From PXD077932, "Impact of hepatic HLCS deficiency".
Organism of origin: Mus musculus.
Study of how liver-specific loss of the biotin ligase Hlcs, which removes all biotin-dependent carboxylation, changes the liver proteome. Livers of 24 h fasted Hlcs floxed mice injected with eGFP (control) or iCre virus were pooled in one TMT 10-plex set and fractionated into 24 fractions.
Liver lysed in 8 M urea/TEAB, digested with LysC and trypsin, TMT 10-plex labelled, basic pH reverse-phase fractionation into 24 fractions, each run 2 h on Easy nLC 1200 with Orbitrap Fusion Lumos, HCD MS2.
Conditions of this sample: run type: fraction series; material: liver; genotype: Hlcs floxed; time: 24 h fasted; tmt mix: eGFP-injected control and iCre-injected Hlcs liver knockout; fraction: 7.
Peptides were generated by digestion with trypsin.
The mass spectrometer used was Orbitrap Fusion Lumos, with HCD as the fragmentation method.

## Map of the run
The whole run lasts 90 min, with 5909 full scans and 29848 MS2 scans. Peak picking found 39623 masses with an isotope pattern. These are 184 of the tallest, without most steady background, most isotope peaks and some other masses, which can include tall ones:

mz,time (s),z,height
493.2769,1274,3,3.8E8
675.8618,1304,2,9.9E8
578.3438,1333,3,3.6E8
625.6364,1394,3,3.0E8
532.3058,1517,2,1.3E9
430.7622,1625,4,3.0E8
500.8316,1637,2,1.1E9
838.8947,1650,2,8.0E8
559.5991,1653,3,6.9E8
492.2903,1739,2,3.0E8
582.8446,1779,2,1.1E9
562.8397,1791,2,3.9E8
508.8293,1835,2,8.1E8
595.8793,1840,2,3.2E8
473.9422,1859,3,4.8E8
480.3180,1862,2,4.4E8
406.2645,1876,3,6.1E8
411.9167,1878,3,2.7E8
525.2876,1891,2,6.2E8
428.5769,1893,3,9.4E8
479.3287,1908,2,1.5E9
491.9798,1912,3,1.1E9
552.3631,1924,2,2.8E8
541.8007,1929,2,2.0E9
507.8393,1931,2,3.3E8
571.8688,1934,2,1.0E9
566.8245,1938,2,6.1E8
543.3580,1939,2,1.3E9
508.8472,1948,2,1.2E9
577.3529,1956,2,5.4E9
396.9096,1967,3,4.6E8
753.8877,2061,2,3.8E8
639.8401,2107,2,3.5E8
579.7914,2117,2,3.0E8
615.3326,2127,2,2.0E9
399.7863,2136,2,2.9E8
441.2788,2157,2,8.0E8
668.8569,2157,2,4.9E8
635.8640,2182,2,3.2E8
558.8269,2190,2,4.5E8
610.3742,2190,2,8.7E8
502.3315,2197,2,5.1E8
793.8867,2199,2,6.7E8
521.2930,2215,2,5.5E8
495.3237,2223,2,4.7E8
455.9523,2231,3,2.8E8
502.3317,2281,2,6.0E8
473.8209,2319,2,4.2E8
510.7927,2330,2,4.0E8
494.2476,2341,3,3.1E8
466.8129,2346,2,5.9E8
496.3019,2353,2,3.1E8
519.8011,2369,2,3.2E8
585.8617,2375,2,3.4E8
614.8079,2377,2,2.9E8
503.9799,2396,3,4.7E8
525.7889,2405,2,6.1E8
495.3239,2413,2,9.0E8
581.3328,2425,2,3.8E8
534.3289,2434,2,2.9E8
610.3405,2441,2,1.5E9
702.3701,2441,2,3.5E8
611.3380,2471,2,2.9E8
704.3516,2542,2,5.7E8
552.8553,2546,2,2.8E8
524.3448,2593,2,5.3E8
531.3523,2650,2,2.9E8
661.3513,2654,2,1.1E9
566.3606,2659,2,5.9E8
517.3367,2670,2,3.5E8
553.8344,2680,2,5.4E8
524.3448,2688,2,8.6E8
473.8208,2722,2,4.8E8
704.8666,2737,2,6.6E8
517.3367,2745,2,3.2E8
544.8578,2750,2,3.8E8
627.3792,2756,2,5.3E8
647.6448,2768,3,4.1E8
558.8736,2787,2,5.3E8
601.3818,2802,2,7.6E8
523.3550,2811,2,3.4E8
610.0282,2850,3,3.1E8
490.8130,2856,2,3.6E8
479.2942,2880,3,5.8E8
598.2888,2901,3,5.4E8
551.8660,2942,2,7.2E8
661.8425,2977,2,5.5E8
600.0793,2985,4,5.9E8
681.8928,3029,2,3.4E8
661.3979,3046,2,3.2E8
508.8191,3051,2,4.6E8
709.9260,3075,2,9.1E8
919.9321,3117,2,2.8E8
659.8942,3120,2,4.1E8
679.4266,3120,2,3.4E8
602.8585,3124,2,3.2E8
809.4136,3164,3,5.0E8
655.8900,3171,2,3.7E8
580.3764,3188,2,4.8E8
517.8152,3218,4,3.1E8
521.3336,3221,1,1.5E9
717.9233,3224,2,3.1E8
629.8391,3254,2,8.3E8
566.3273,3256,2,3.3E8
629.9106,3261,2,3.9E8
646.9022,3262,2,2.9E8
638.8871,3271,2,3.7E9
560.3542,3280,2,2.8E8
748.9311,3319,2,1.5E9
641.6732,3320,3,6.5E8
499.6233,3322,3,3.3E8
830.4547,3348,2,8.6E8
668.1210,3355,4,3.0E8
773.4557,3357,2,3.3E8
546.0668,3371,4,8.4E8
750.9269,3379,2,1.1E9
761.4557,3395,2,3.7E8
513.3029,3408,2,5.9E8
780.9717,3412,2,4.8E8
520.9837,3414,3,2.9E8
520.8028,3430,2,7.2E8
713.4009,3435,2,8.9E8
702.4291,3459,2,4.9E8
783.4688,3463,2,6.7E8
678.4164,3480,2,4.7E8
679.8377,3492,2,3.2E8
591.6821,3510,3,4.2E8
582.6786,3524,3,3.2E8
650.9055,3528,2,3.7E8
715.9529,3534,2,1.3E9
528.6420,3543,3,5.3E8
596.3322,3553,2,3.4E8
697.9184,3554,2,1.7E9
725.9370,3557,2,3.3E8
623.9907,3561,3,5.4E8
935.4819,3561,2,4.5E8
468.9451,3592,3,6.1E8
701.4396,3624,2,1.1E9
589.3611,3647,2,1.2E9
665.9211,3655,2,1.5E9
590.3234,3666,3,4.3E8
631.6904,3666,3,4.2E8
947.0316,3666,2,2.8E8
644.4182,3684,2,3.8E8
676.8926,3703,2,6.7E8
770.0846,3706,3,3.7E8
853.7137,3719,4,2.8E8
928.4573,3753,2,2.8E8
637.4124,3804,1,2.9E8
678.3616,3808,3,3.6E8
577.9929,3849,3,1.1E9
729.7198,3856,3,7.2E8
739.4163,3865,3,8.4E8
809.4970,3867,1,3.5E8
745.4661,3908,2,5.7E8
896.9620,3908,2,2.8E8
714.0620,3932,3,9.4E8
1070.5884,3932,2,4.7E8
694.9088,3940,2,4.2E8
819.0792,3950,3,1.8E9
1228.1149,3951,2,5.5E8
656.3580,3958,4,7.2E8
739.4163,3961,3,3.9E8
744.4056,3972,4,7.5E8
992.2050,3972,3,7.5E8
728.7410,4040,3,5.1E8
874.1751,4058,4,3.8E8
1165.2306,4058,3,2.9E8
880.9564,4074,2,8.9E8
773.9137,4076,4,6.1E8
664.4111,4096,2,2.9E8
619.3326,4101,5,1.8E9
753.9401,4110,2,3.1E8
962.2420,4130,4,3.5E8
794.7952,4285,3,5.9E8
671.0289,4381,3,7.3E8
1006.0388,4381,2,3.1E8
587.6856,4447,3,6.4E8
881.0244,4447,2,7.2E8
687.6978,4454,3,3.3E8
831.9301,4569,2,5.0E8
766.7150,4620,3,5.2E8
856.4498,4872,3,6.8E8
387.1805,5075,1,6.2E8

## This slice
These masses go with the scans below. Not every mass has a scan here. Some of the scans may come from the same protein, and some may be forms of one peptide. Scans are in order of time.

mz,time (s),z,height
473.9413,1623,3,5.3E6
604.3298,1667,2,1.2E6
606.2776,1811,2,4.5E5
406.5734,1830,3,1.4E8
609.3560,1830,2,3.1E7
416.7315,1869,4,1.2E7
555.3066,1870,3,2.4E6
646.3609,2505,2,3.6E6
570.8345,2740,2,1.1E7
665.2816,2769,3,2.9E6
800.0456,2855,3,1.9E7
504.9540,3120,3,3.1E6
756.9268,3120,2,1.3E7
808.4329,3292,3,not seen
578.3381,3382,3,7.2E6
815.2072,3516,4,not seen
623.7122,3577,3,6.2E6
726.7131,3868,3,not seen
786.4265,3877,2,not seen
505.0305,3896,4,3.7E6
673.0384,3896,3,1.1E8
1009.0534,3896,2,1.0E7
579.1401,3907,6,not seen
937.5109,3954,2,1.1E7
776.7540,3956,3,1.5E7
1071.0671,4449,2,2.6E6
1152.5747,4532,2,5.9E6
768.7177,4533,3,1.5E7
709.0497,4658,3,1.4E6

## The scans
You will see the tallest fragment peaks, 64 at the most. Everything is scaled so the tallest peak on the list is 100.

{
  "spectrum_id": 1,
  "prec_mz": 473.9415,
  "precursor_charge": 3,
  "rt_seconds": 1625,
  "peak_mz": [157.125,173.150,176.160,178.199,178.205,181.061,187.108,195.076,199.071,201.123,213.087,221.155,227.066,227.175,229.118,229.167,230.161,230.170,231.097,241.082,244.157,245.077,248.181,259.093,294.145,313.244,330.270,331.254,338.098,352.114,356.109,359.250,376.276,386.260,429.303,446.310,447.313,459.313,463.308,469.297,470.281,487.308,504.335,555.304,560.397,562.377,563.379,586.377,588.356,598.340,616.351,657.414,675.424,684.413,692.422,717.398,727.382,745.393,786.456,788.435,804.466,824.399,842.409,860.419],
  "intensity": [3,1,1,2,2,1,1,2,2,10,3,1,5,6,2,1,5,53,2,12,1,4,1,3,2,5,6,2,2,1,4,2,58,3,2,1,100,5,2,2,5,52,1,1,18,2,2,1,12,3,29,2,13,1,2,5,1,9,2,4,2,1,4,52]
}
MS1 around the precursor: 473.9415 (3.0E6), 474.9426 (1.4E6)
Fragment annotation:
| m/z | ion |
|---|---|
| 201.123 | int(DL-28) |
| 227.066 | int(ED-18) |
| 229.118 | int(DL) |
| 230.170 | whole tag |
| 231.097 | int(EE-28) |
| 241.082 | int(EE-18) |
| 244.157 | b2^2 |
| 245.077 | int(ED) |
| 259.093 | int(EE) |
| 330.270 | a1 |
| 359.250 | y1-17 |
| 376.276 | y1 |
| 429.303 | y2-18 |
| 447.313 | y2 |
| 459.313 | a2 |
| 469.297 | b2-18 |
| 470.281 | b2-17 |
| 487.308 | b2 |
| 560.397 | y3 |
| 588.356 | a3 |
| 598.340 | b3-18 |
| 616.351 | b3 |
| 657.414 | y4-18 |
| 675.424 | y4 |
| 717.398 | a4 |
| 727.382 | b4-18 |
| 745.393 | b4 |
| 786.456 | y5-18 |
| 804.466 | y5 |
| 842.409 | b5-18 |
| 860.419 | b5 |
Best candidate: K(tmt)EEEDLAK(tmt) (confidence 80%); or (tmt)-KEEEDLAK(tmt) (confidence 15%)
From: Signal transducing adapter molecule 1 (Stam, P70297)

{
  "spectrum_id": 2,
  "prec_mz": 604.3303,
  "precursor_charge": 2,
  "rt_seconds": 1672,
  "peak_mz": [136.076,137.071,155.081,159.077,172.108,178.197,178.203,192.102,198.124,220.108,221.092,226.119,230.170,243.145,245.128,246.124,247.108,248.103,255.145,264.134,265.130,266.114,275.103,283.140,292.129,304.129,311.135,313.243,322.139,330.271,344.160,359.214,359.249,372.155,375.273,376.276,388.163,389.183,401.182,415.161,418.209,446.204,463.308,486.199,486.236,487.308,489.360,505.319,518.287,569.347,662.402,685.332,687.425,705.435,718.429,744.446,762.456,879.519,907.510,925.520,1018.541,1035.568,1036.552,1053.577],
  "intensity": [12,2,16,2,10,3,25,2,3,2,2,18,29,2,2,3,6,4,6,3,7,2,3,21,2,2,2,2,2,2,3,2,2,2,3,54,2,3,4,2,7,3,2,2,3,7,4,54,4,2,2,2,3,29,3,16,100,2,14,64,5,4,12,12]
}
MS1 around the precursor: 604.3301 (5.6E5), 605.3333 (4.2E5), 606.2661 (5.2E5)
Fragment annotation:
| m/z | ion |
|---|---|
| 136.076 | imm Y |
| 137.071 | b2-18 |
| 155.081 | b2 |
| 159.077 | int(GT) |
| 198.124 | int(PQ-28) |
| 221.092 | int(YG) |
| 226.119 | int(PQ) |
| 230.170 | whole tag |
| 255.145 | a3 |
| 264.134 | int(QY-28) |
| 265.130 | b3-18 |
| 266.114 | b3-17 |
| 283.140 | b3 |
| 292.129 | int(QY) |
| 304.129 | int(YGT-18) |
| 322.139 | int(YGT) |
| 359.249 | y1-17 |
| 376.276 | y1 |
| 389.183 | int(PQY) |
| 418.209 | a4 |
| 446.204 | b4 |
| 486.199 | b5-17 |
| 487.308 | y2-18 |
| 505.319 | y2 |
| 518.287 | y7-18^2 |
| 685.332 | b7-18 |
| 687.425 | y4-18 |
| 705.435 | y4 |
| 744.446 | y5-18 |
| 762.456 | y5 |
| 907.510 | y6-18 |
| 925.520 | y6 |
| 1035.568 | y7-18 |
| 1036.552 | y7-17 |
| 1053.577 | y7 |
Best candidate: GPQYGTVEK(tmt) (confidence 99%)
From: Protein kinase C and casein kinase substrate in neurons protein 2 (Pacsin2, Q9WVE8)

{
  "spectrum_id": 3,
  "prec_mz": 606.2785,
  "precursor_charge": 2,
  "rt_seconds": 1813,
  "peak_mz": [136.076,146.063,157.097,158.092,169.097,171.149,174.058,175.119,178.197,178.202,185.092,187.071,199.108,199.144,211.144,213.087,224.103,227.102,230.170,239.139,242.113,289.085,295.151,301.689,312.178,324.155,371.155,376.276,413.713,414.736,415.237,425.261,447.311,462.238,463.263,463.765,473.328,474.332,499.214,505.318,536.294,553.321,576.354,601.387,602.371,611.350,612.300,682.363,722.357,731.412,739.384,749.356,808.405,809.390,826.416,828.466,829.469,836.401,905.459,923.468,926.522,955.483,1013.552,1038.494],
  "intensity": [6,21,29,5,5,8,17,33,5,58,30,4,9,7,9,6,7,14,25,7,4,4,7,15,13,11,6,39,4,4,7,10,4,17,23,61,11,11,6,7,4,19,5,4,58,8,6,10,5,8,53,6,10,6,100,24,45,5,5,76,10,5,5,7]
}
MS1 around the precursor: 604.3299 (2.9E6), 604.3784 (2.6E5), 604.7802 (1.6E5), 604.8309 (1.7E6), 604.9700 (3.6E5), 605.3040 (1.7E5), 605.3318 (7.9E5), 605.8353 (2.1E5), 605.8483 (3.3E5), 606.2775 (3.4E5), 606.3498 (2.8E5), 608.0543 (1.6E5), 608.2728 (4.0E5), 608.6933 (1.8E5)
Fragment annotation:
| m/z | ion |
|---|---|
| 146.063 | a1 |
| 157.097 | int(PS-28) |
| 158.092 | y1-17 |
| 174.058 | b1 |
| 175.119 | y1 |
| 185.092 | int(PS) |
| 187.071 | int(GE) |
| 213.087 | int(DP) |
| 224.103 | int(PSG-18) |
| 242.113 | int(PSG) |
| 289.085 | b2 |
| 295.151 | y2-17 |
| 312.178 | y2 |
| 371.155 | int(PSGE) |
| 413.713 | y7^2 |
| 425.261 | y3 |
| 462.238 | y8^2 |
| 499.214 | int(PSGEQ) |
| 536.294 | y4-17 |
| 553.321 | y4 |
| 612.300 | int(PSGEQL) |
| 682.363 | y5 |
| 722.357 | y6-17 |
| 739.384 | y6 |
| 808.405 | y7-18 |
| 809.390 | y7-17 |
| 826.416 | y7 |
| 905.459 | y8-18 |
| 923.468 | y8 |
| 1038.494 | y9 |
Best candidate: (ac)-MDPSGEQLHR (confidence 99%)
From: Protein phosphatase 1 regulatory subunit 3G (Ppp1r3g, Q9CW07)

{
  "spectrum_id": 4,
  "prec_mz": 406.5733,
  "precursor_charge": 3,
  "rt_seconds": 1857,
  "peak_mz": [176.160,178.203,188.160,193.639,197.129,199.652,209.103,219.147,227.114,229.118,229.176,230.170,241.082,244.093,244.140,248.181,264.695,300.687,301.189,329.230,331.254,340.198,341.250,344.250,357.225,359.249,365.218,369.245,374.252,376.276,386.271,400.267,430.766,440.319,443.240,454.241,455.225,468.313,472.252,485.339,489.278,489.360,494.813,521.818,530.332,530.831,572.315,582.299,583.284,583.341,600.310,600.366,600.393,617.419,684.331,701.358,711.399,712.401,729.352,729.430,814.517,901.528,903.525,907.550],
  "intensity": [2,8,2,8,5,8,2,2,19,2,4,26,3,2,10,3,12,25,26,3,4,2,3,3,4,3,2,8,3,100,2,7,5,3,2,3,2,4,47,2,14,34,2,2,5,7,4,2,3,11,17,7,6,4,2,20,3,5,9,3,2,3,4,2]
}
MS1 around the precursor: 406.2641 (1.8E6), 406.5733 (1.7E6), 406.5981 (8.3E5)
Fragment annotation:
| m/z | ion |
|---|---|
| 227.114 | b2-17 |
| 229.118 | int(LD) |
| 230.170 | whole tag |
| 244.093 | int(DQ) |
| 244.140 | b2 |
| 301.189 | y3-17^2 |
| 329.230 | a3 |
| 340.198 | b3-17 |
| 357.225 | b3 |
| 359.249 | y1-17 |
| 365.218 | y4-17^2 |
| 376.276 | y1 |
| 454.241 | b4-18 |
| 455.225 | b4-17 |
| 472.252 | b4 |
| 489.360 | y2 |
| 572.315 | a5 |
| 582.299 | b5-18 |
| 583.284 | b5-17 |
| 600.310 | b5 |
| 600.393 | y3-18 |
| 701.358 | a6 |
| 729.352 | b6 |
| 729.430 | y4-17 |
Best candidate: SRLDQELK(tmt) (confidence 99%)
From: Small ribosomal subunit protein uS4 (Rps9, Q6ZWN5)

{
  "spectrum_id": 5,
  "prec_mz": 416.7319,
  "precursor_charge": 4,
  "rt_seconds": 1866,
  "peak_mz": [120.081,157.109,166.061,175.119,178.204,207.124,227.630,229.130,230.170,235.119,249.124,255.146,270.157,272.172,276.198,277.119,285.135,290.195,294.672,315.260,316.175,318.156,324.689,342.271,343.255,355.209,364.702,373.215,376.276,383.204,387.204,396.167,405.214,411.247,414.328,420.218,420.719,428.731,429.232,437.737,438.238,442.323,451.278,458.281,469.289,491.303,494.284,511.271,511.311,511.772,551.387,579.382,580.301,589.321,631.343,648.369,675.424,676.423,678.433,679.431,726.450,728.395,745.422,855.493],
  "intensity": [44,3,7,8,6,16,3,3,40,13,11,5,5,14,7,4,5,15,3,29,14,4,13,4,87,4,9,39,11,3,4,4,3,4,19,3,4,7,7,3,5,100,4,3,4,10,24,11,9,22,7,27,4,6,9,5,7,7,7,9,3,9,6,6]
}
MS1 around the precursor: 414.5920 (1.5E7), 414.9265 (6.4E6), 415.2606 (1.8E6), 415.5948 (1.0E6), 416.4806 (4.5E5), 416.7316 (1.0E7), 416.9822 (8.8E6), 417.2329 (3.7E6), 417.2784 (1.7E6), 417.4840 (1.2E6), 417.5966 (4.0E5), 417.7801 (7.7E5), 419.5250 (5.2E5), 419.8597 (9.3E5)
Fragment annotation:
| m/z | ion |
|---|---|
| 120.081 | imm F |
| 157.109 | y1-18 |
| 175.119 | y1 |
| 207.124 | int(PH-28) |
| 230.170 | whole tag |
| 235.119 | int(PH) |
| 249.124 | int(FE-28) |
| 255.146 | y2-17 |
| 272.172 | y2 |
| 277.119 | int(FE) |
| 285.135 | int(HF) |
| 290.195 | b3^2 |
| 315.260 | a1 |
| 343.255 | b1 |
| 373.215 | y6-64^2 |
| 405.214 | y6^2 |
| 411.247 | y3-17 |
| 414.328 | a2 |
| 442.323 | b2 |
| 511.311 | y4-64 |
| 551.387 | a3 |
| 579.382 | b3 |
| 648.369 | y5-64 |
| 726.450 | b4 |
| 745.422 | y6-64 |
| 855.493 | b5 |
Best candidate: (tmt)-LVHFEPHM(ox)RPR (confidence 99%)
From: Mitochondrial amidoxime-reducing component 1 (Mtarc1, Q9CW42)

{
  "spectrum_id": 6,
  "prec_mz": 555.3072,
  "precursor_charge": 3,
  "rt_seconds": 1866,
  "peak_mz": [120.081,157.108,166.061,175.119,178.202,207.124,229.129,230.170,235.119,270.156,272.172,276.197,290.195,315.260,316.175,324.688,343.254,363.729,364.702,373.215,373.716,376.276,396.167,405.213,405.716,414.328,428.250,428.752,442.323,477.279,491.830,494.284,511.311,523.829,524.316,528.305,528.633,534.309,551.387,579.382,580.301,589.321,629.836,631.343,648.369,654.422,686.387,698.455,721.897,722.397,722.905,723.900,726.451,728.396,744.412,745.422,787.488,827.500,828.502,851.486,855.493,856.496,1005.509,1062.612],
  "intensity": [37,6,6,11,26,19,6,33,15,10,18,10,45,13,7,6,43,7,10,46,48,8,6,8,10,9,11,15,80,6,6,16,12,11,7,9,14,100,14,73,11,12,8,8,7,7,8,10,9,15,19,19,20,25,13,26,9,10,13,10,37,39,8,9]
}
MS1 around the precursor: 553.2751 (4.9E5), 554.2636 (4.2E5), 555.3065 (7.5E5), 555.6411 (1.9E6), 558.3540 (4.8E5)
The same neutral mass as scan 5, at another charge and at about the same time. Shared peaks include that scan's b2, b3, b3^2, b4, b5, y1, y2 and y6^2.
Fragment annotation:
| m/z | ion |
|---|---|
| 120.081 | imm F |
| 157.108 | y1-18 |
| 175.119 | y1 |
| 230.170 | whole tag |
| 272.172 | y2 |
| 290.195 | b3^2 |
| 315.260 | a1 |
| 343.254 | b1 |
| 363.729 | b4^2 |
| 373.215 | y6-64^2 |
| 405.213 | y6^2 |
| 414.328 | a2 |
| 428.250 | b5^2 |
| 442.323 | b2 |
| 511.311 | y4-64 |
| 551.387 | a3 |
| 579.382 | b3 |
| 648.369 | y5-64 |
| 698.455 | a4 |
| 726.451 | b4 |
| 745.422 | y6-64 |
| 827.500 | a5 |
| 855.493 | b5 |
| 856.496 | b5 iso1 |
Best candidate: (tmt)-LVHFEPHM(ox)RPR (confidence 99%)
From: Mitochondrial amidoxime-reducing component 1 (Mtarc1, Q9CW42)

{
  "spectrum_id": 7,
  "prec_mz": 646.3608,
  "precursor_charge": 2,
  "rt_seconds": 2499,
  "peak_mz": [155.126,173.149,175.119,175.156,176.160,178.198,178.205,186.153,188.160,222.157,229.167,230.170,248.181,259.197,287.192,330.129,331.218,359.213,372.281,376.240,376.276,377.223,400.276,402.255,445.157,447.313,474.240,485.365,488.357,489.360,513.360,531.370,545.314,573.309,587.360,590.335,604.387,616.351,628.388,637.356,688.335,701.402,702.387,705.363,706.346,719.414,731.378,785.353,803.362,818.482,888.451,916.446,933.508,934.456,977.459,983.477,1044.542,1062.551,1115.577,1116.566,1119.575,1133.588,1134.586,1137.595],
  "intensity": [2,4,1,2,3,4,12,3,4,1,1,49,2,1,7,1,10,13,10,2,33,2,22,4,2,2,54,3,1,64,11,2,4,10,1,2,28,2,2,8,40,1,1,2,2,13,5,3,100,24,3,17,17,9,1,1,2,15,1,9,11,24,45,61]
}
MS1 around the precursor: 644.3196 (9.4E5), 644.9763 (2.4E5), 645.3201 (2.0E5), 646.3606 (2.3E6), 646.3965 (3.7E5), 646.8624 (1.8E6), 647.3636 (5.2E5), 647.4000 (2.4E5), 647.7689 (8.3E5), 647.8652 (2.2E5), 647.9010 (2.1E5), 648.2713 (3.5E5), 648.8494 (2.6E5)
Fragment annotation:
| m/z | ion |
|---|---|
| 230.170 | whole tag |
| 330.129 | int(DVD) |
| 331.218 | a1 |
| 359.213 | b1 |
| 376.276 | y1 |
| 445.157 | int(DVDD) |
| 474.240 | b2 |
| 489.360 | y2 |
| 545.314 | a3 |
| 573.309 | b3 |
| 587.360 | y3-17 |
| 604.387 | y3 |
| 637.356 | prec-18^2 |
| 688.335 | b4 |
| 701.402 | y4-18 |
| 702.387 | y4-17 |
| 719.414 | y4 |
| 785.353 | b5-18 |
| 803.362 | b5 |
| 818.482 | y5 |
| 888.451 | a6 |
| 916.446 | b6 |
| 933.508 | y6 |
Best candidate: (tmt)-EDVDDIK(tmt) (confidence 99%)
From: Synaptosomal-associated protein 47 (Snap47, Q8R570)

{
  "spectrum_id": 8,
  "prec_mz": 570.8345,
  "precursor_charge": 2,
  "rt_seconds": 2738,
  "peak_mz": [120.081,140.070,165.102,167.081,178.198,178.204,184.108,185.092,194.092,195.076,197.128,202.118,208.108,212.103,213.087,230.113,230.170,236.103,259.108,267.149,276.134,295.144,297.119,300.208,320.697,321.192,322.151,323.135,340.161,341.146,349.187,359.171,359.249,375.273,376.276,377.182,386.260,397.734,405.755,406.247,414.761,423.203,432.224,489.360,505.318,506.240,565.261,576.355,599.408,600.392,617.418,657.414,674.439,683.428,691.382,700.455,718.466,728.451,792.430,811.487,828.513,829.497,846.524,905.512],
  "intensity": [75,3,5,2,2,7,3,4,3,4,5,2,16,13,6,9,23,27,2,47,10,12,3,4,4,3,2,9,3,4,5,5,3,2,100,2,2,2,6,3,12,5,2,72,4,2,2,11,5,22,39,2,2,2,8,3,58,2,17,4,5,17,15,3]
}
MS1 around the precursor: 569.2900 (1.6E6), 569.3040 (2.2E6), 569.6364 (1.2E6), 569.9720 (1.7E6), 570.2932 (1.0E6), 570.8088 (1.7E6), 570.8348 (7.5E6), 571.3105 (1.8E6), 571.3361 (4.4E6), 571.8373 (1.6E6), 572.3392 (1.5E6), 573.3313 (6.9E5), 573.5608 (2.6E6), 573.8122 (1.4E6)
Fragment annotation:
| m/z | ion |
|---|---|
| 120.081 | imm F |
| 202.118 | int(QT-28) |
| 212.103 | int(QT-18) |
| 230.113 | int(QT) |
| 230.170 | whole tag |
| 267.149 | a2 |
| 276.134 | int(FQ) |
| 295.144 | b2 |
| 359.171 | int(FQT-18) |
| 359.249 | y1-17 |
| 376.276 | y1 |
| 377.182 | int(FQT) |
| 414.761 | y5-18^2 |
| 423.203 | b3 |
| 489.360 | y2 |
| 506.240 | b4-18 |
| 599.408 | y3-18 |
| 600.392 | y3-17 |
| 617.418 | y3 |
| 700.455 | y4-18 |
| 718.466 | y4 |
| 828.513 | y5-18 |
| 829.497 | y5-17 |
| 846.524 | y5 |
Best candidate: FFQTQIK(tmt) (confidence 99%)
From: Long-chain-fatty-acid--CoA ligase 5 (Acsl5, Q8JZR0)

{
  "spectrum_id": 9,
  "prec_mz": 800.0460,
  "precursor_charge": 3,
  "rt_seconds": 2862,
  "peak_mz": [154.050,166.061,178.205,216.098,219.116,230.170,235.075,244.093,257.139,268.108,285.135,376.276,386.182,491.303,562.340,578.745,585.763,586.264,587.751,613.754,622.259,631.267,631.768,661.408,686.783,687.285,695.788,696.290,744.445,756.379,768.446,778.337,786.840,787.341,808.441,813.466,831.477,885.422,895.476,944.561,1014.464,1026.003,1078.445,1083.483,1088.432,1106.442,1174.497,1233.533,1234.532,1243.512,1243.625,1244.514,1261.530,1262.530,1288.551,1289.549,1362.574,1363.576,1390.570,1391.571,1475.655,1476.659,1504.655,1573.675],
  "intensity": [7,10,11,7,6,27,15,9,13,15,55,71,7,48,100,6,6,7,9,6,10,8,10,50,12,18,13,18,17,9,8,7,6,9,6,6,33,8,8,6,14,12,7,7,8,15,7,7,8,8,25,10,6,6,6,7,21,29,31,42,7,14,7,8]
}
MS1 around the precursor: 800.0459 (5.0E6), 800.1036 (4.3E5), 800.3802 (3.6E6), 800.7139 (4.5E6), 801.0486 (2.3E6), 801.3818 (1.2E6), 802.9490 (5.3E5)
Fragment annotation: none made
Best candidate: no peptide assigned

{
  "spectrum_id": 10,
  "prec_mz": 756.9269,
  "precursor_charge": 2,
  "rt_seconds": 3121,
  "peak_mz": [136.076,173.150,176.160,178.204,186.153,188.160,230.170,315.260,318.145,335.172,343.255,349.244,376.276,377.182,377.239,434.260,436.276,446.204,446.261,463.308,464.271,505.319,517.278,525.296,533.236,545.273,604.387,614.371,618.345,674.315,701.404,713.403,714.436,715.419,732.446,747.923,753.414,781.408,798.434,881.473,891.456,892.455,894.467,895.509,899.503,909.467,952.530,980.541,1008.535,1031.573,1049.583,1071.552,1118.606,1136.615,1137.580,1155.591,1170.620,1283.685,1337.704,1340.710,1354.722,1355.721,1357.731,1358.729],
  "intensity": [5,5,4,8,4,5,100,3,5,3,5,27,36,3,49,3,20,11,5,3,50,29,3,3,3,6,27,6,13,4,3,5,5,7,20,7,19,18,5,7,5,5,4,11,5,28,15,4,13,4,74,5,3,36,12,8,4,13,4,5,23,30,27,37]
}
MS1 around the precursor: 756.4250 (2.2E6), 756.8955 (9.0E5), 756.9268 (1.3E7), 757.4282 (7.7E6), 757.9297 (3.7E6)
Fragment annotation:
| m/z | ion |
|---|---|
| 136.076 | imm Y |
| 230.170 | whole tag |
| 318.145 | int(PGY) |
| 349.244 | a1 |
| 376.276 | y1 |
| 377.239 | b1 |
| 436.276 | a2 |
| 446.204 | int(PGYQ) |
| 446.261 | b2-18 |
| 464.271 | b2 |
| 505.319 | y2 |
| 525.296 | y7^2 |
| 545.273 | int(PGYQV) |
| 604.387 | y3 |
| 618.345 | b4 |
| 674.315 | int(PGYQVE) |
| 714.436 | y4-18 |
| 715.419 | y4-17 |
| 732.446 | y4 |
| 747.923 | prec-18^2 |
| 753.414 | a5 |
| 781.408 | b5 |
| 881.473 | a6 |
| 891.456 | b6-18 |
| 892.455 | b6-18 iso1 |
| 895.509 | y5 |
| 909.467 | b6 |
| 952.530 | y6 |
| 980.541 | a7 |
| 1008.535 | b7 |
| 1031.573 | y7-18 |
| 1049.583 | y7 |
| 1118.606 | y8-18 |
| 1136.615 | y8 |
| 1137.580 | b8 |
Best candidate: (tmt)-FSPGYQVEK(tmt) (confidence 99%)
From: UDP-glucuronosyltransferase (Ugt2b35, Q8BJL9)

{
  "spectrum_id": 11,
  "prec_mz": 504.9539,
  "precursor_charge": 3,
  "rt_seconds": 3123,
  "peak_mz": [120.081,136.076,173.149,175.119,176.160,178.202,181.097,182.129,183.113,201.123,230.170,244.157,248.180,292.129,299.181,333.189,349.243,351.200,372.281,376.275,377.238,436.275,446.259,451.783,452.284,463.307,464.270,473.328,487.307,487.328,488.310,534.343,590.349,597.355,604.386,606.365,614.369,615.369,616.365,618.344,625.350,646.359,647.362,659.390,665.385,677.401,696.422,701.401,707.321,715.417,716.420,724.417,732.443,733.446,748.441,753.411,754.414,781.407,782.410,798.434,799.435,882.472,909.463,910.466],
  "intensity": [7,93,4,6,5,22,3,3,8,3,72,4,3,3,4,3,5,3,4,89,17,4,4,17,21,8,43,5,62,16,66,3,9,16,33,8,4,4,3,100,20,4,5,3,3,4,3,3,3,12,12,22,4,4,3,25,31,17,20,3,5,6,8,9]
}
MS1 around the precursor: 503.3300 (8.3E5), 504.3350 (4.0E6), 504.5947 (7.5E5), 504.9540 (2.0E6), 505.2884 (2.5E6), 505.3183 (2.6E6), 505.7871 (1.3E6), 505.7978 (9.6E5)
The same neutral mass as scan 10, at another charge and at about the same time. Shared peaks include scan 10's b1, b2, b4, b5, b6, y1, y3 and y4.
Fragment annotation:
| m/z | ion |
|---|---|
| 120.081 | imm F |
| 136.076 | imm Y |
| 230.170 | whole tag |
| 244.157 | y2-18^2 |
| 292.129 | int(YQ) |
| 349.243 | a1 |
| 376.275 | y1 |
| 377.238 | b1 |
| 436.275 | a2 |
| 446.259 | b2-18 |
| 464.270 | b2 |
| 487.307 | y2-18 |
| 590.349 | a4 |
| 604.386 | y3 |
| 618.344 | b4 |
| 715.417 | y4-17 |
| 732.443 | y4 |
| 753.411 | a5 |
| 781.407 | b5 |
| 909.463 | b6 |
| 910.466 | b6 iso1 |
Best candidate: (tmt)-FSPGYQVEK(tmt) (confidence 99%)
From: UDP-glucuronosyltransferase (Ugt2b35, Q8BJL9)

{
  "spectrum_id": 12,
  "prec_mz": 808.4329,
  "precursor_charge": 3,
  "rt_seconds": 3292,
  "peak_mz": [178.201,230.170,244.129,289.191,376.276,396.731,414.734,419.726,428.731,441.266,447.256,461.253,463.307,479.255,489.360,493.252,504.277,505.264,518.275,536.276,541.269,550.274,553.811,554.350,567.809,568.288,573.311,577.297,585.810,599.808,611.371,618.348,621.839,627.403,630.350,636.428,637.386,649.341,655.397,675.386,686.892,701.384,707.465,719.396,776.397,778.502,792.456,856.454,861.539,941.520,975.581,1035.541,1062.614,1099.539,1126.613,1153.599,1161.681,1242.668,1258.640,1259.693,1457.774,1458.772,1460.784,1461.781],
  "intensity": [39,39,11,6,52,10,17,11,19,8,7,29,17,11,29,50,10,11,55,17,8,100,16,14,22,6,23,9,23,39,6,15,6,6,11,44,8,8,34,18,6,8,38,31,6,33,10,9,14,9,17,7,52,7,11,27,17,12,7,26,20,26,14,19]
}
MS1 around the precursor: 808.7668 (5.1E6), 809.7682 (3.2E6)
Fragment annotation:
| m/z | ion |
|---|---|
| 230.170 | whole tag |
| 376.276 | y1 |
| 419.726 | b6-18^2 |
| 428.731 | b6^2 |
| 441.266 | b3-64 |
| 489.360 | y2 |
| 493.252 | b7^2 |
| 505.264 | b3 |
| 541.269 | b8-18^2 |
| 550.274 | b8^2 |
| 554.350 | b4-64 |
| 599.808 | b9^2 |
| 618.348 | b4 |
| 636.428 | y3 |
| 649.341 | b10^2 |
| 655.397 | b5-64 |
| 701.384 | b5-18 |
| 707.465 | y4 |
| 719.396 | b5 |
| 778.502 | y5 |
| 792.456 | b6-64 |
| 856.454 | b6 |
| 861.539 | y6-64 |
| 975.581 | y7-64 |
| 1035.541 | b8-64 |
| 1062.614 | y8-64 |
| 1099.539 | b8 |
| 1126.613 | y8 |
| 1161.681 | y9-64 |
Best candidate: (tmt)-GAM(ox)LTHENVVSNM(ox)AAFLK(tmt) (confidence 99%)
From: Long-chain-fatty-acid--CoA ligase 5 (Acsl5, Q8JZR0)

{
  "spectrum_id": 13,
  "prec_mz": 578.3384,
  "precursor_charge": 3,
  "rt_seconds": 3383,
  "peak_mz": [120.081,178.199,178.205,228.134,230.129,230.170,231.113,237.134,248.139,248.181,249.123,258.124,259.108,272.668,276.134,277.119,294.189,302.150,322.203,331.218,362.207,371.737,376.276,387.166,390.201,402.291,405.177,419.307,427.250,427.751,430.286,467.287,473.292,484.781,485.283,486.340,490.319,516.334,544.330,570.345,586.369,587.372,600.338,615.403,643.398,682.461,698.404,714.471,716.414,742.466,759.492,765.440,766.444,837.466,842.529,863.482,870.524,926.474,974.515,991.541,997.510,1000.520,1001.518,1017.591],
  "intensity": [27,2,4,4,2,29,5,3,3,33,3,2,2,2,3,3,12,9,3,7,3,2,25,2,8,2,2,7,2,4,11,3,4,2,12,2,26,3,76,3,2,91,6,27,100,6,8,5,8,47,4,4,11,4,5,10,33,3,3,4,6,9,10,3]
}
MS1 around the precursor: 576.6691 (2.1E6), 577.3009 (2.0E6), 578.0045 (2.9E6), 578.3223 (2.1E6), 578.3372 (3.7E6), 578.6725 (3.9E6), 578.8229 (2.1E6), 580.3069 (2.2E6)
Fragment annotation:
| m/z | ion |
|---|---|
| 120.081 | imm F |
| 228.134 | int(VQ) |
| 230.170 | whole tag |
| 248.139 | int(QF-28) |
| 249.123 | int(FE-28) |
| 259.108 | int(FE-18) |
| 276.134 | int(QF) |
| 277.119 | int(FE) |
| 294.189 | y3^2 |
| 331.218 | b1 |
| 376.276 | y1 |
| 387.166 | int(QFE-18) |
| 402.291 | a2 |
| 405.177 | int(QFE) |
| 430.286 | b2 |
| 473.292 | y2-17 |
| 490.319 | y2 |
| 516.334 | a3 |
| 544.330 | b3 |
| 570.345 | y3-17 |
| 587.372 | y3 |
| 615.403 | a4 |
| 643.398 | b4 |
| 698.404 | y4-18 |
| 714.471 | a5 |
| 716.414 | y4 |
| 742.466 | b5 |
| 842.529 | a6 |
| 863.482 | y5 |
| 870.524 | b6 |
| 974.515 | y6-17 |
| 991.541 | y6 |
| 1017.591 | b7 |
Best candidate: (tmt)-TVNVVQFEPNK(tmt) (confidence 99%)
From: Glycine--tRNA ligase (Gars1, Q9CZD3)

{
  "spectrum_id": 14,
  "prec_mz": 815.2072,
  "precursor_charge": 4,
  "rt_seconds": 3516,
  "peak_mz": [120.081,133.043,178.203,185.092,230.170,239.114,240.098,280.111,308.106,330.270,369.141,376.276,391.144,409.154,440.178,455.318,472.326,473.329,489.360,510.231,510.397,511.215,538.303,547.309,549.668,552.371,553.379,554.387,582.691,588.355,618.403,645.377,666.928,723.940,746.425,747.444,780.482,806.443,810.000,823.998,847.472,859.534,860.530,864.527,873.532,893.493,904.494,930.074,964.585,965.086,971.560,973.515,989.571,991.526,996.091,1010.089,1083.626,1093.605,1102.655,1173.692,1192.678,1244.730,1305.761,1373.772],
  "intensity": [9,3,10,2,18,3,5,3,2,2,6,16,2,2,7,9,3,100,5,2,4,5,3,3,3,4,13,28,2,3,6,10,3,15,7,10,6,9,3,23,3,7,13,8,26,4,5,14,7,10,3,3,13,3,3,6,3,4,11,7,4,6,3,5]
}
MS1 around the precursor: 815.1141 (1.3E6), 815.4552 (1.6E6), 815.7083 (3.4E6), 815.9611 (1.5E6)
Fragment annotation:
| m/z | ion |
|---|---|
| 120.081 | imm F |
| 133.043 | imm C(cam) |
| 230.170 | whole tag |
| 280.111 | int(C(cam)F-28) |
| 308.106 | int(C(cam)F) |
| 330.270 | a1 |
| 376.276 | y1 |
| 391.144 | int(C(cam)FT-18) |
| 409.154 | int(C(cam)FT) |
| 455.318 | b2 |
| 473.329 | y2 |
| 549.668 | b11^3 |
| 552.371 | int(PPK(tmt)) |
| 553.379 | b6^2 |
| 554.387 | b3 |
| 582.691 | b12^3 |
| 588.355 | y3 |
| 645.377 | y4 |
| 723.940 | b9^2 |
| 746.425 | y5 |
| 780.482 | b10^2 |
| 823.998 | b11^2 |
| 847.472 | y6 |
| 864.527 | b12-18^2 |
| 873.532 | b12^2 |
| 893.493 | int(PPK(tmt)PED) |
| 904.494 | y7 |
| 930.074 | b13^2 |
| 973.515 | y8-18 |
| 991.526 | y8 |
| 1010.089 | b14^2 |
| 1083.626 | b15^2 |
Best candidate: K(tmt)PVPPK(tmt)PEDLSVIC(cam)FTSGTTGDPK(tmt) (confidence 65%); or (tmt)-KPVPPK(tmt)PEDLSVIC(cam)FTSGTTGDPK(tmt) (confidence 30%)
From: Long-chain-fatty-acid--CoA ligase 5 (Acsl5, Q8JZR0)

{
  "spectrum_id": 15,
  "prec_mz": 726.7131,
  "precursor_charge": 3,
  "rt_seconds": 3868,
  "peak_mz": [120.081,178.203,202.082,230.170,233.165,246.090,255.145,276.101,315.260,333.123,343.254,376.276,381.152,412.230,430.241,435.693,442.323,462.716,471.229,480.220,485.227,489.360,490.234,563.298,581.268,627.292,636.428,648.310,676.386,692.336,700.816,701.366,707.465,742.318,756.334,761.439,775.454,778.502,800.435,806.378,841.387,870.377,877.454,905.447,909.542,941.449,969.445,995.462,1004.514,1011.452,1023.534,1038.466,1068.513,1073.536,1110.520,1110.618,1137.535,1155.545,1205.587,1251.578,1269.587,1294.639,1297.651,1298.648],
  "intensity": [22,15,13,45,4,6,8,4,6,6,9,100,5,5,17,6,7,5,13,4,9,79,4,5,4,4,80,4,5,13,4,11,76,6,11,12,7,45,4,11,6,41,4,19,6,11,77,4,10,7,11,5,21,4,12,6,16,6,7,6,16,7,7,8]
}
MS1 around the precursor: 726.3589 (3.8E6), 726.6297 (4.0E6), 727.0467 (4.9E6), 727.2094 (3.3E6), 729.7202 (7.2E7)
Against scan 12, this peptide measures about 245.16 Da lighter. Shared peaks include scan 12's y1, y2, y3, y4 and y5.
Fragment annotation:
| m/z | ion |
|---|---|
| 120.081 | imm F |
| 202.082 | int(SN) |
| 230.170 | whole tag |
| 246.090 | int(NM) |
| 276.101 | b3 |
| 333.123 | int(SNM) |
| 376.276 | y1 |
| 381.152 | int(HEN) |
| 435.693 | b8^2 |
| 480.220 | int(HENV) |
| 485.227 | b9^2 |
| 489.360 | y2 |
| 490.234 | b5 |
| 627.292 | b6 |
| 636.428 | y3 |
| 692.336 | b7-64 |
| 700.816 | b13^2 |
| 707.465 | y4 |
| 756.334 | b7 |
| 778.502 | y5 |
| 806.378 | b8-64 |
| 870.377 | b8 |
| 905.447 | b9-64 |
| 909.542 | y6 |
| 941.449 | a9 |
| 969.445 | b9 |
| 1004.514 | b10-64 |
| 1068.513 | b10 |
| 1110.618 | y8 |
| 1137.535 | b11-18 |
| 1155.545 | b11 |
| 1205.587 | b12-64 |
| 1251.578 | b12-18 |
| 1269.587 | b12 |
Best candidate: GAM(ox)LTHENVVSNMAAFLK(tmt) (confidence 99%)
From: Long-chain-fatty-acid--CoA ligase 5 (Acsl5, Q8JZR0)

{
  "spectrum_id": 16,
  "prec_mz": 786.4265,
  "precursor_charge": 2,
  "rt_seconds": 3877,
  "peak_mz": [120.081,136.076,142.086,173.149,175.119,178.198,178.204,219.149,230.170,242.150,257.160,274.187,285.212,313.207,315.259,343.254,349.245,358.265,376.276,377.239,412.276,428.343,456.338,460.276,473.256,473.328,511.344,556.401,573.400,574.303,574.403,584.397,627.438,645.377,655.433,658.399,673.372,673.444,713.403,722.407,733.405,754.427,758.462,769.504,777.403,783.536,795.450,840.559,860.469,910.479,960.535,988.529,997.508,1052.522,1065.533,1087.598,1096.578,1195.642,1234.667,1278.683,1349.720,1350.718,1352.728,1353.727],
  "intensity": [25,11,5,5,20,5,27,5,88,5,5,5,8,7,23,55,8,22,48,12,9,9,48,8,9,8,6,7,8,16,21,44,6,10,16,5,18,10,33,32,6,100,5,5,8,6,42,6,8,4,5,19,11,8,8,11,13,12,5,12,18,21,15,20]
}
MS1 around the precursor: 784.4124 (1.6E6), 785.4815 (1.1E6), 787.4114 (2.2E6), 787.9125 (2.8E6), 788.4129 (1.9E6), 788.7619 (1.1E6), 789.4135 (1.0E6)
Fragment annotation:
| m/z | ion |
|---|---|
| 120.081 | imm F |
| 175.119 | y1 |
| 230.170 | whole tag |
| 257.160 | y2-17 |
| 274.187 | y2 |
| 412.276 | b2-64 |
| 511.344 | b3-64 |
| 713.403 | b5-64 |
| 754.427 | prec-64^2 |
| 777.403 | b5 |
| 795.450 | y6 |
| 860.469 | b6-64 |
| 910.479 | y7 |
| 988.529 | b7-64 |
| 997.508 | y8 |
| 1052.522 | b7 |
| 1087.598 | b8-64 |
| 1096.578 | y9 |
| 1195.642 | y10 |
| 1234.667 | b9-64 |
Best candidate: (tmt)-M(ox)VVSDFQVFVR (confidence 90%)
From: Monoglyceride lipase (Mgll, O35678)

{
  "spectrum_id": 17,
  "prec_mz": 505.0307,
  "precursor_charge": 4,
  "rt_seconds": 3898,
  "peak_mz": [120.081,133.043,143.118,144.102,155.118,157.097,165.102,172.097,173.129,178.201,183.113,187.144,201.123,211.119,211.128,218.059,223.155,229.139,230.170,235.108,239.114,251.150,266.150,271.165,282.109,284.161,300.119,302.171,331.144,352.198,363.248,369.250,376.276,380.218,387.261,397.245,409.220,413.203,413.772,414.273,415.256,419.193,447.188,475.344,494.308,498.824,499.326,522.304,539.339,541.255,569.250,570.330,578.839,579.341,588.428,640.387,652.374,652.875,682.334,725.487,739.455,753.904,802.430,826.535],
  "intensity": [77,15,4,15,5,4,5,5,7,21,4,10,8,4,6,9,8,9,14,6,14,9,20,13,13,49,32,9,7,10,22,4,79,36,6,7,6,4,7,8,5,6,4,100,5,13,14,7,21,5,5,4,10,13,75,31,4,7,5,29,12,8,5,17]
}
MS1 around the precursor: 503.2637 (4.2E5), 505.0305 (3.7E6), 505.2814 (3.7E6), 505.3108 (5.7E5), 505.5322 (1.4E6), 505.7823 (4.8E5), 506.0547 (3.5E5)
Fragment annotation:
| m/z | ion |
|---|---|
| 120.081 | imm F |
| 133.043 | imm C(cam) |
| 173.129 | a2 |
| 183.113 | b2-18 |
| 201.123 | b2 |
| 211.119 | int(TH-28) |
| 218.059 | int(C(cam)G) |
| 223.155 | int(HL-28) |
| 230.170 | whole tag |
| 239.114 | int(TH) |
| 251.150 | int(HL) |
| 282.109 | int(PSD-18) |
| 284.161 | b3-18 |
| 300.119 | int(PSD) |
| 302.171 | b3 |
| 331.144 | int(C(cam)GL) |
| 352.198 | int(LTH) |
| 363.248 | y4^2 |
| 376.276 | y1 |
| 387.261 | a4 |
| 397.245 | b4-18 |
| 409.220 | int(GLTH) |
| 413.203 | int(LPSD) |
| 413.772 | y5^2 |
| 414.273 | y5^2 iso1 |
| 415.256 | b4 |
| 447.188 | int(PSDF) |
| 475.344 | y2 |
| 498.824 | y7^2 |
| 499.326 | y7^2 iso1 |
| 570.330 | y8-17^2 |
| 578.839 | y8^2 |
| 579.341 | y8^2 iso1 |
| 588.428 | y3 |
| 652.374 | y9^2 |
| 652.875 | y9^2 iso1 |
| 725.487 | y4 |
| 826.535 | y5 |
Best candidate: LSTLPSDFC(cam)GLTHLVK(tmt) (confidence 99%)
From: Leucine-rich repeat-containing protein 59 (Lrrc59, Q922Q8)

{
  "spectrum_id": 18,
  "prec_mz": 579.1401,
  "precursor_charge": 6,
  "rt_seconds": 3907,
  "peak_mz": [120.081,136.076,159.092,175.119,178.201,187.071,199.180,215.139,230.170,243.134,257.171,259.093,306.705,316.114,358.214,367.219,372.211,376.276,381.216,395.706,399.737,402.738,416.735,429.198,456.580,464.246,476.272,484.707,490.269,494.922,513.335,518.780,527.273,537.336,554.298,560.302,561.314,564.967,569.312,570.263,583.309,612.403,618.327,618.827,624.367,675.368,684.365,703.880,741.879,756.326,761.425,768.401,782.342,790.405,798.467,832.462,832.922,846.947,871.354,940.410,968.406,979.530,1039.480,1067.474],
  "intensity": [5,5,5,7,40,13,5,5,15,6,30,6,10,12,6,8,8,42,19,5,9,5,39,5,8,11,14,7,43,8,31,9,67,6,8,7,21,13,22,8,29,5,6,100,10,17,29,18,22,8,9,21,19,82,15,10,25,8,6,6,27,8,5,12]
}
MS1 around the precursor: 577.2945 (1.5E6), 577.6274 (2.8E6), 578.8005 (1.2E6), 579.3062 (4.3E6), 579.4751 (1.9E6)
Fragment annotation:
| m/z | ion |
|---|---|
| 120.081 | imm F |
| 159.092 | imm W |
| 187.071 | int(GE) |
| 215.139 | int(EL-28) |
| 230.170 | whole tag |
| 243.134 | int(EL) |
| 257.171 | y2^2 |
| 259.093 | int(EE) |
| 306.705 | y3^2 |
| 316.114 | int(GEE) |
| 372.211 | b5-18^2 |
| 376.276 | y1 |
| 381.216 | b5^2 |
| 399.737 | y5^2 |
| 416.735 | b6^2 |
| 429.198 | int(LGEE) |
| 456.580 | y11^3 |
| 490.269 | b7^2 |
| 494.922 | y12^3 |
| 513.335 | y2 |
| 527.273 | y13^3 |
| 537.336 | b3 |
| 564.967 | y14^3 |
| 570.263 | int(PDSGRG) |
| 583.309 | b8^2 |
| 612.403 | y3 |
| 618.827 | b9^2 |
| 624.367 | b4 |
| 675.368 | b10^2 |
| 684.365 | y11^2 |
| 703.880 | b11^2 |
| 741.879 | y12^2 |
| 761.425 | b5 |
| 768.401 | b12^2 |
| 790.405 | y13^2 |
| 798.467 | y5 |
| 832.462 | b6 |
| 832.922 | b13^2 |
| 846.947 | y14^2 |
| 979.530 | b7 |
Best candidate: (tmt)-LGHSHAFWALGEELLPDSGRGPDGEVHK(tmt) (confidence 99%)
From: Interferon regulatory factor 3 (Irf3, P70671)

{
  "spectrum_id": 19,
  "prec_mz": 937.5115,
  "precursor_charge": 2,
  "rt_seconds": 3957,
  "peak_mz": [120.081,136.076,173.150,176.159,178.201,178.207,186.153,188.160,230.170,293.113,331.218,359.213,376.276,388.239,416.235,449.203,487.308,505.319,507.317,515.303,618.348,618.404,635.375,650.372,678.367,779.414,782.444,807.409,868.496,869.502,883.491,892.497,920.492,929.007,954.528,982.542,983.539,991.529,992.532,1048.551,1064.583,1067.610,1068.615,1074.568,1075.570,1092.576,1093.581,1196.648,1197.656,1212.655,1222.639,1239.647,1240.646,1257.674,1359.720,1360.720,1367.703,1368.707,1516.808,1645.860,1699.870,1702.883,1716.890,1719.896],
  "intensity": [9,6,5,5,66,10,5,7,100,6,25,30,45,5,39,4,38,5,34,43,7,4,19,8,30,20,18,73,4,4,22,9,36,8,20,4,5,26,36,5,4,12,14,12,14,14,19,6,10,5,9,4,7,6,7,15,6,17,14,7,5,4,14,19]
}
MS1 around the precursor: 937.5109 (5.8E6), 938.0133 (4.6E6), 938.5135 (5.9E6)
Fragment annotation: none made
Best candidate: none found

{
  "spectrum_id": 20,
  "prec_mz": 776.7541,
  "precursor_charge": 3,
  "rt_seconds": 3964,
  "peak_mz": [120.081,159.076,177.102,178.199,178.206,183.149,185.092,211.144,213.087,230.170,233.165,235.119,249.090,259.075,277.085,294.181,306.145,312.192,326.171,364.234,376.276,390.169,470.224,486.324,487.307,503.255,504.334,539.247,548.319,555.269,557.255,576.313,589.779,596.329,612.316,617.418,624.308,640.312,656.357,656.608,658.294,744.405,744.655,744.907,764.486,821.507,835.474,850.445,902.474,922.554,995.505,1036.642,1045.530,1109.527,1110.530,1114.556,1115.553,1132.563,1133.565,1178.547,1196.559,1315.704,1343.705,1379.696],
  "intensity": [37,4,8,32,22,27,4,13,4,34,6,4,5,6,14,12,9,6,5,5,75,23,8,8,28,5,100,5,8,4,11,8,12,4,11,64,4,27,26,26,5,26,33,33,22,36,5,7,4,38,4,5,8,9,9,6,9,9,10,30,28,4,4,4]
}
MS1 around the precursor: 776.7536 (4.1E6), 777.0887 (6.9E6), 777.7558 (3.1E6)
Fragment annotation:
| m/z | ion |
|---|---|
| 120.081 | imm F |
| 159.076 | int(TG) |
| 183.149 | int(PL-28) |
| 185.092 | int(SP) |
| 211.144 | int(PL) |
| 213.087 | b2-64 |
| 230.170 | whole tag |
| 235.119 | int(HP) |
| 249.090 | a2 |
| 259.075 | b2-18 |
| 277.085 | b2 |
| 294.181 | int(PIT-18) |
| 306.145 | int(TGF) |
| 312.192 | int(PIT) |
| 326.171 | b3-64 |
| 364.234 | int(LLH) |
| 376.276 | y1 |
| 390.169 | b3 |
| 470.224 | int(PLGSD) |
| 486.324 | y2-18 |
| 487.307 | y2-17 |
| 503.255 | b4 |
| 504.334 | y2 |
| 555.269 | b10^2 |
| 557.255 | int(PLGSDS) |
| 576.313 | b5-64 |
| 589.779 | b11-18^2 |
| 612.316 | a5 |
| 617.418 | y3 |
| 640.312 | b5 |
| 764.486 | y4 |
| 821.507 | y5 |
| 850.445 | b7 |
| 922.554 | y6 |
| 1045.530 | b10-64 |
| 1109.527 | b10 |
| 1110.530 | b10 iso1 |
| 1132.563 | b11-64 |
| 1133.565 | b11-64 iso1 |
| 1178.547 | b11-18 |
| 1196.559 | b11 |
Best candidate: M(ox)ELLHPLGSDSPITGFLQK(tmt) (confidence 99%)
From: Methylmalonyl-CoA epimerase, mitochondrial (Mcee, Q9D1I5)

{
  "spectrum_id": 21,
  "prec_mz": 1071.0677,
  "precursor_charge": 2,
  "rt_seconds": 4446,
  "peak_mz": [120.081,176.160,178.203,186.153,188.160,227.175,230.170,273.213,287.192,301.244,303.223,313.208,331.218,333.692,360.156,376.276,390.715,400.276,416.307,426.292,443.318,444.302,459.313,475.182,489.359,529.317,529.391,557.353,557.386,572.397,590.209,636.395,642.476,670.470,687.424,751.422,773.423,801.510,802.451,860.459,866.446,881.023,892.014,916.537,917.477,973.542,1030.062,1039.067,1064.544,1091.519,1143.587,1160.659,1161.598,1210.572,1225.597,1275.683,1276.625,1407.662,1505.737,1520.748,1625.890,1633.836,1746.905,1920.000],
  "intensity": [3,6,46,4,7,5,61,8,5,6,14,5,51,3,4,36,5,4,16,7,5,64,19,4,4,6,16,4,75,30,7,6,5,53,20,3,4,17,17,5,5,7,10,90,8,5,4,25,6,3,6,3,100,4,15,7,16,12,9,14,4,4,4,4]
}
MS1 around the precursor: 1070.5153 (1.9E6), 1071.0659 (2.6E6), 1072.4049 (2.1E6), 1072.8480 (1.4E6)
Fragment annotation:
| m/z | ion |
|---|---|
| 120.081 | imm F |
| 227.175 | int(II) |
| 230.170 | whole tag |
| 303.223 | a1 |
| 331.218 | b1 |
| 360.156 | int(LMD) |
| 376.276 | y1 |
| 416.307 | a2 |
| 426.292 | b2-18 |
| 444.302 | b2 |
| 459.313 | y2-64 |
| 475.182 | int(DPFD) |
| 529.391 | a3 |
| 557.386 | b3 |
| 572.397 | y3-64 |
| 590.209 | int(PFDDD) |
| 636.395 | y3 |
| 642.476 | a4 |
| 670.470 | b4 |
| 687.424 | y4-64 |
| 751.422 | y4 |
| 801.510 | b5 |
| 802.451 | y5-64 |
| 866.446 | y5 |
| 916.537 | b6 |
| 917.477 | y6-64 |
| 1039.067 | prec-64^2 |
| 1064.544 | y7-64 |
| 1160.659 | b8 |
| 1161.598 | y8-64 |
| 1225.597 | y8 |
| 1275.683 | b9 |
| 1276.625 | y9-64 |
| 1407.662 | y10-64 |
| 1505.737 | b11 |
| 1520.748 | y11-64 |
| 1633.836 | y12-64 |
Best candidate: (tmt)-TIILMDPFDDDLM(ox)K(tmt) (confidence 98%)
From: Long-chain-fatty-acid--CoA ligase 5 (Acsl5, Q8JZR0)

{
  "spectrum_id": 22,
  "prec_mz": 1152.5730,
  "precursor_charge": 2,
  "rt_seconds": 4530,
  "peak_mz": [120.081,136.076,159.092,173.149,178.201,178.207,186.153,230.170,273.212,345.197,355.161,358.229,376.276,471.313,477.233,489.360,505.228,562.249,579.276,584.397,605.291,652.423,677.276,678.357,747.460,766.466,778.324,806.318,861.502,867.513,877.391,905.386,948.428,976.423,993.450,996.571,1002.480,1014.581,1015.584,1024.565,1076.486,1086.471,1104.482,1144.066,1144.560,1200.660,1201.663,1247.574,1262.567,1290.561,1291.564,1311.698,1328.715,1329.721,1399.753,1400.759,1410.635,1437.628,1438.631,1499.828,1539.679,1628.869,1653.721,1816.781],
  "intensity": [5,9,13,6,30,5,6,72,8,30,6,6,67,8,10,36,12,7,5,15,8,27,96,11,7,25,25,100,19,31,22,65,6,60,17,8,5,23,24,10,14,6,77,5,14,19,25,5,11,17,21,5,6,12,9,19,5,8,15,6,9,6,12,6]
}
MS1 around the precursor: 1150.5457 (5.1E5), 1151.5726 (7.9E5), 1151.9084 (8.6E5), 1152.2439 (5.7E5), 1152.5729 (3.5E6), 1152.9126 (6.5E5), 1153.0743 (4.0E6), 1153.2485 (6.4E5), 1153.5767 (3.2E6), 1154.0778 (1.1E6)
Fragment annotation:
| m/z | ion |
|---|---|
| 120.081 | imm F |
| 136.076 | imm Y |
| 159.092 | imm W |
| 230.170 | whole tag |
| 345.197 | b1 |
| 376.276 | y1 |
| 477.233 | a2 |
| 489.360 | y2 |
| 505.228 | b2 |
| 562.249 | b3 |
| 652.423 | y3 |
| 677.276 | b4 |
| 766.466 | y4 |
| 778.324 | a5 |
| 806.318 | b5 |
| 867.513 | y5 |
| 877.391 | a6 |
| 905.386 | b6 |
| 948.428 | a7 |
| 976.423 | b7 |
| 996.571 | y6-18 |
| 1014.581 | y6 |
| 1015.584 | y6 iso1 |
| 1076.486 | a8 |
| 1086.471 | b8-18 |
| 1104.482 | b8 |
| 1144.066 | prec-17^2 |
| 1200.660 | y7 |
| 1201.663 | y7 iso1 |
| 1262.567 | a9 |
| 1290.561 | b9 |
| 1291.564 | b9 iso1 |
| 1311.698 | y8-17 |
| 1328.715 | y8 |
| 1399.753 | y9 |
| 1437.628 | b10 |
Best candidate: (tmt)-DC(cam)GDEVAQWFTNYLK(tmt) (confidence 99%)
From: Mitochondrial amidoxime reducing component 2 (Mtarc2, Q922Q1)

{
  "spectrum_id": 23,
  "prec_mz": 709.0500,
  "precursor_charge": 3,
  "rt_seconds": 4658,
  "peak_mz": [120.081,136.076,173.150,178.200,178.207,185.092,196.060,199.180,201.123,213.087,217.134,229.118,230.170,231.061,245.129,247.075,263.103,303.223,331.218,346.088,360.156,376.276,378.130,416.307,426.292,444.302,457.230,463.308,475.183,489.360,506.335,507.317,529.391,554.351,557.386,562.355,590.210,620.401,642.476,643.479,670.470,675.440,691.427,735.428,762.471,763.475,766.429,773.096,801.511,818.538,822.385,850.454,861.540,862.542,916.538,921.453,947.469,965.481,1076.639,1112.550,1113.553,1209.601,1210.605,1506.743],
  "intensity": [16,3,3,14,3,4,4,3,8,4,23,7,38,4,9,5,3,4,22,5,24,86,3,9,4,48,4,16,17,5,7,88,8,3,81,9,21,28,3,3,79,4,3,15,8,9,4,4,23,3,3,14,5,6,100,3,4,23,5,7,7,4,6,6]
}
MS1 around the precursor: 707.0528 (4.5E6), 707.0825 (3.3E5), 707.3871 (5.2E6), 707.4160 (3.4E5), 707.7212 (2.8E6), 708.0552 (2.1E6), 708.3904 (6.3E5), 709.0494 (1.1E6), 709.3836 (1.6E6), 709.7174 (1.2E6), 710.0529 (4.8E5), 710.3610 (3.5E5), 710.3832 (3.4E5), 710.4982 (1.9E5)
Relative to scan 21, this peptide measures about 15.99 Da lighter. Shared peaks include that scan's b1, b2, b3, b4, b5, b6 and y1. Shifted by that mass: that scan's y3 to 620.401, y4 to 735.428, y5 to 850.454, y8 to 1209.601.
Fragment annotation:
| m/z | ion |
|---|---|
| 120.081 | imm F |
| 185.092 | int(DP-28) |
| 201.123 | int(DL-28) |
| 213.087 | int(DP) |
| 217.134 | int(PF-28) |
| 229.118 | int(DL) |
| 230.170 | whole tag |
| 231.061 | int(DD) |
| 245.129 | int(PF) |
| 247.075 | int(MD) |
| 263.103 | int(FD) |
| 303.223 | a1 |
| 331.218 | b1 |
| 346.088 | int(DDD) |
| 360.156 | int(LMD) |
| 376.276 | y1 |
| 378.130 | int(FDD) |
| 416.307 | a2 |
| 426.292 | b2-18 |
| 444.302 | b2 |
| 475.183 | int(DPFD) |
| 507.317 | y2 |
| 529.391 | a3 |
| 557.386 | b3 |
| 590.210 | int(PFDDD) |
| 620.401 | y3 |
| 642.476 | a4 |
| 670.470 | b4 |
| 735.428 | y4 |
| 801.511 | b5 |
| 850.454 | y5 |
| 916.538 | b6 |
| 947.469 | y6-18 |
| 965.481 | y6 |
| 1112.550 | y7 |
| 1113.553 | y7 iso1 |
| 1209.601 | y8 |
| 1210.605 | y8 iso1 |
Best candidate: (tmt)-TIILMDPFDDDLMK(tmt) (confidence 99%)
From: Long-chain-fatty-acid--CoA ligase 5 (Acsl5, Q8JZR0)

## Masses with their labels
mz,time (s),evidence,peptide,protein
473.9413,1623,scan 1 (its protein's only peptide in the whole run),K(tmt)EEEDLAK(tmt) (site uncertain),Stam (rests on one peptide)
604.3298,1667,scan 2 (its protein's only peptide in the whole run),GPQYGTVEK(tmt),Pacsin2 (rests on one peptide)
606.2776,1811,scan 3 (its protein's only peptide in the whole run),(ac)-MDPSGEQLHR,Ppp1r3g (rests on one peptide)
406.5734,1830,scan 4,SRLDQELK(tmt),Rps9
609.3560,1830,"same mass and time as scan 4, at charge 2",SRLDQELK(tmt),Rps9
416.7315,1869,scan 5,(tmt)-LVHFEPHM(ox)RPR,Mtarc1
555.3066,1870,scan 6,(tmt)-LVHFEPHM(ox)RPR,Mtarc1
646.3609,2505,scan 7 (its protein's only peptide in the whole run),(tmt)-EDVDDIK(tmt),Snap47 (rests on one peptide)
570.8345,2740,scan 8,FFQTQIK(tmt),Acsl5
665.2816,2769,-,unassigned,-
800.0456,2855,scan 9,unassigned,-
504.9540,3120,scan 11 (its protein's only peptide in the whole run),(tmt)-FSPGYQVEK(tmt),Ugt2b35 (rests on one peptide)
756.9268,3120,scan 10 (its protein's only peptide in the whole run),(tmt)-FSPGYQVEK(tmt),Ugt2b35 (rests on one peptide)
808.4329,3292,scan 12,(tmt)-GAM(ox)LTHENVVSNM(ox)AAFLK(tmt),Acsl5
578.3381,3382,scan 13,(tmt)-TVNVVQFEPNK(tmt),Gars1
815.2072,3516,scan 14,K(tmt)PVPPK(tmt)PEDLSVIC(cam)FTSGTTGDPK(tmt) (site uncertain),Acsl5
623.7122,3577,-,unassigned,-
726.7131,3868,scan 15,GAM(ox)LTHENVVSNMAAFLK(tmt),Acsl5
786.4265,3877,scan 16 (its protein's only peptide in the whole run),(tmt)-M(ox)VVSDFQVFVR,Mgll (rests on one peptide)
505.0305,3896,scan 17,LSTLPSDFC(cam)GLTHLVK(tmt),Lrrc59
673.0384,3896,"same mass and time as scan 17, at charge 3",LSTLPSDFC(cam)GLTHLVK(tmt),Lrrc59
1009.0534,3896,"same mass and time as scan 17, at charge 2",LSTLPSDFC(cam)GLTHLVK(tmt),Lrrc59
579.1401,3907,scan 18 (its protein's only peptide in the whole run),(tmt)-LGHSHAFWALGEELLPDSGRGPDGEVHK(tmt),Irf3 (rests on one peptide)
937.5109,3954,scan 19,unassigned,-
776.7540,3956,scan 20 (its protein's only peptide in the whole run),M(ox)ELLHPLGSDSPITGFLQK(tmt),Mcee (rests on one peptide)
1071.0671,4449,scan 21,(tmt)-TIILMDPFDDDLM(ox)K(tmt),Acsl5
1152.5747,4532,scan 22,(tmt)-DC(cam)GDEVAQWFTNYLK(tmt),Mtarc2
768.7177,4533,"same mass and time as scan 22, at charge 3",(tmt)-DC(cam)GDEVAQWFTNYLK(tmt),Mtarc2
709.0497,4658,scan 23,(tmt)-TIILMDPFDDDLMK(tmt),Acsl5

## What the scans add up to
- Scans 8, 12, 14, 15, 21 and 23: 4 peptides of Long-chain-fatty-acid--CoA ligase 5 (Acsl5, Q8JZR0). These scans cover residues 208-221, 246-287 and 669-675 of its 683 residues.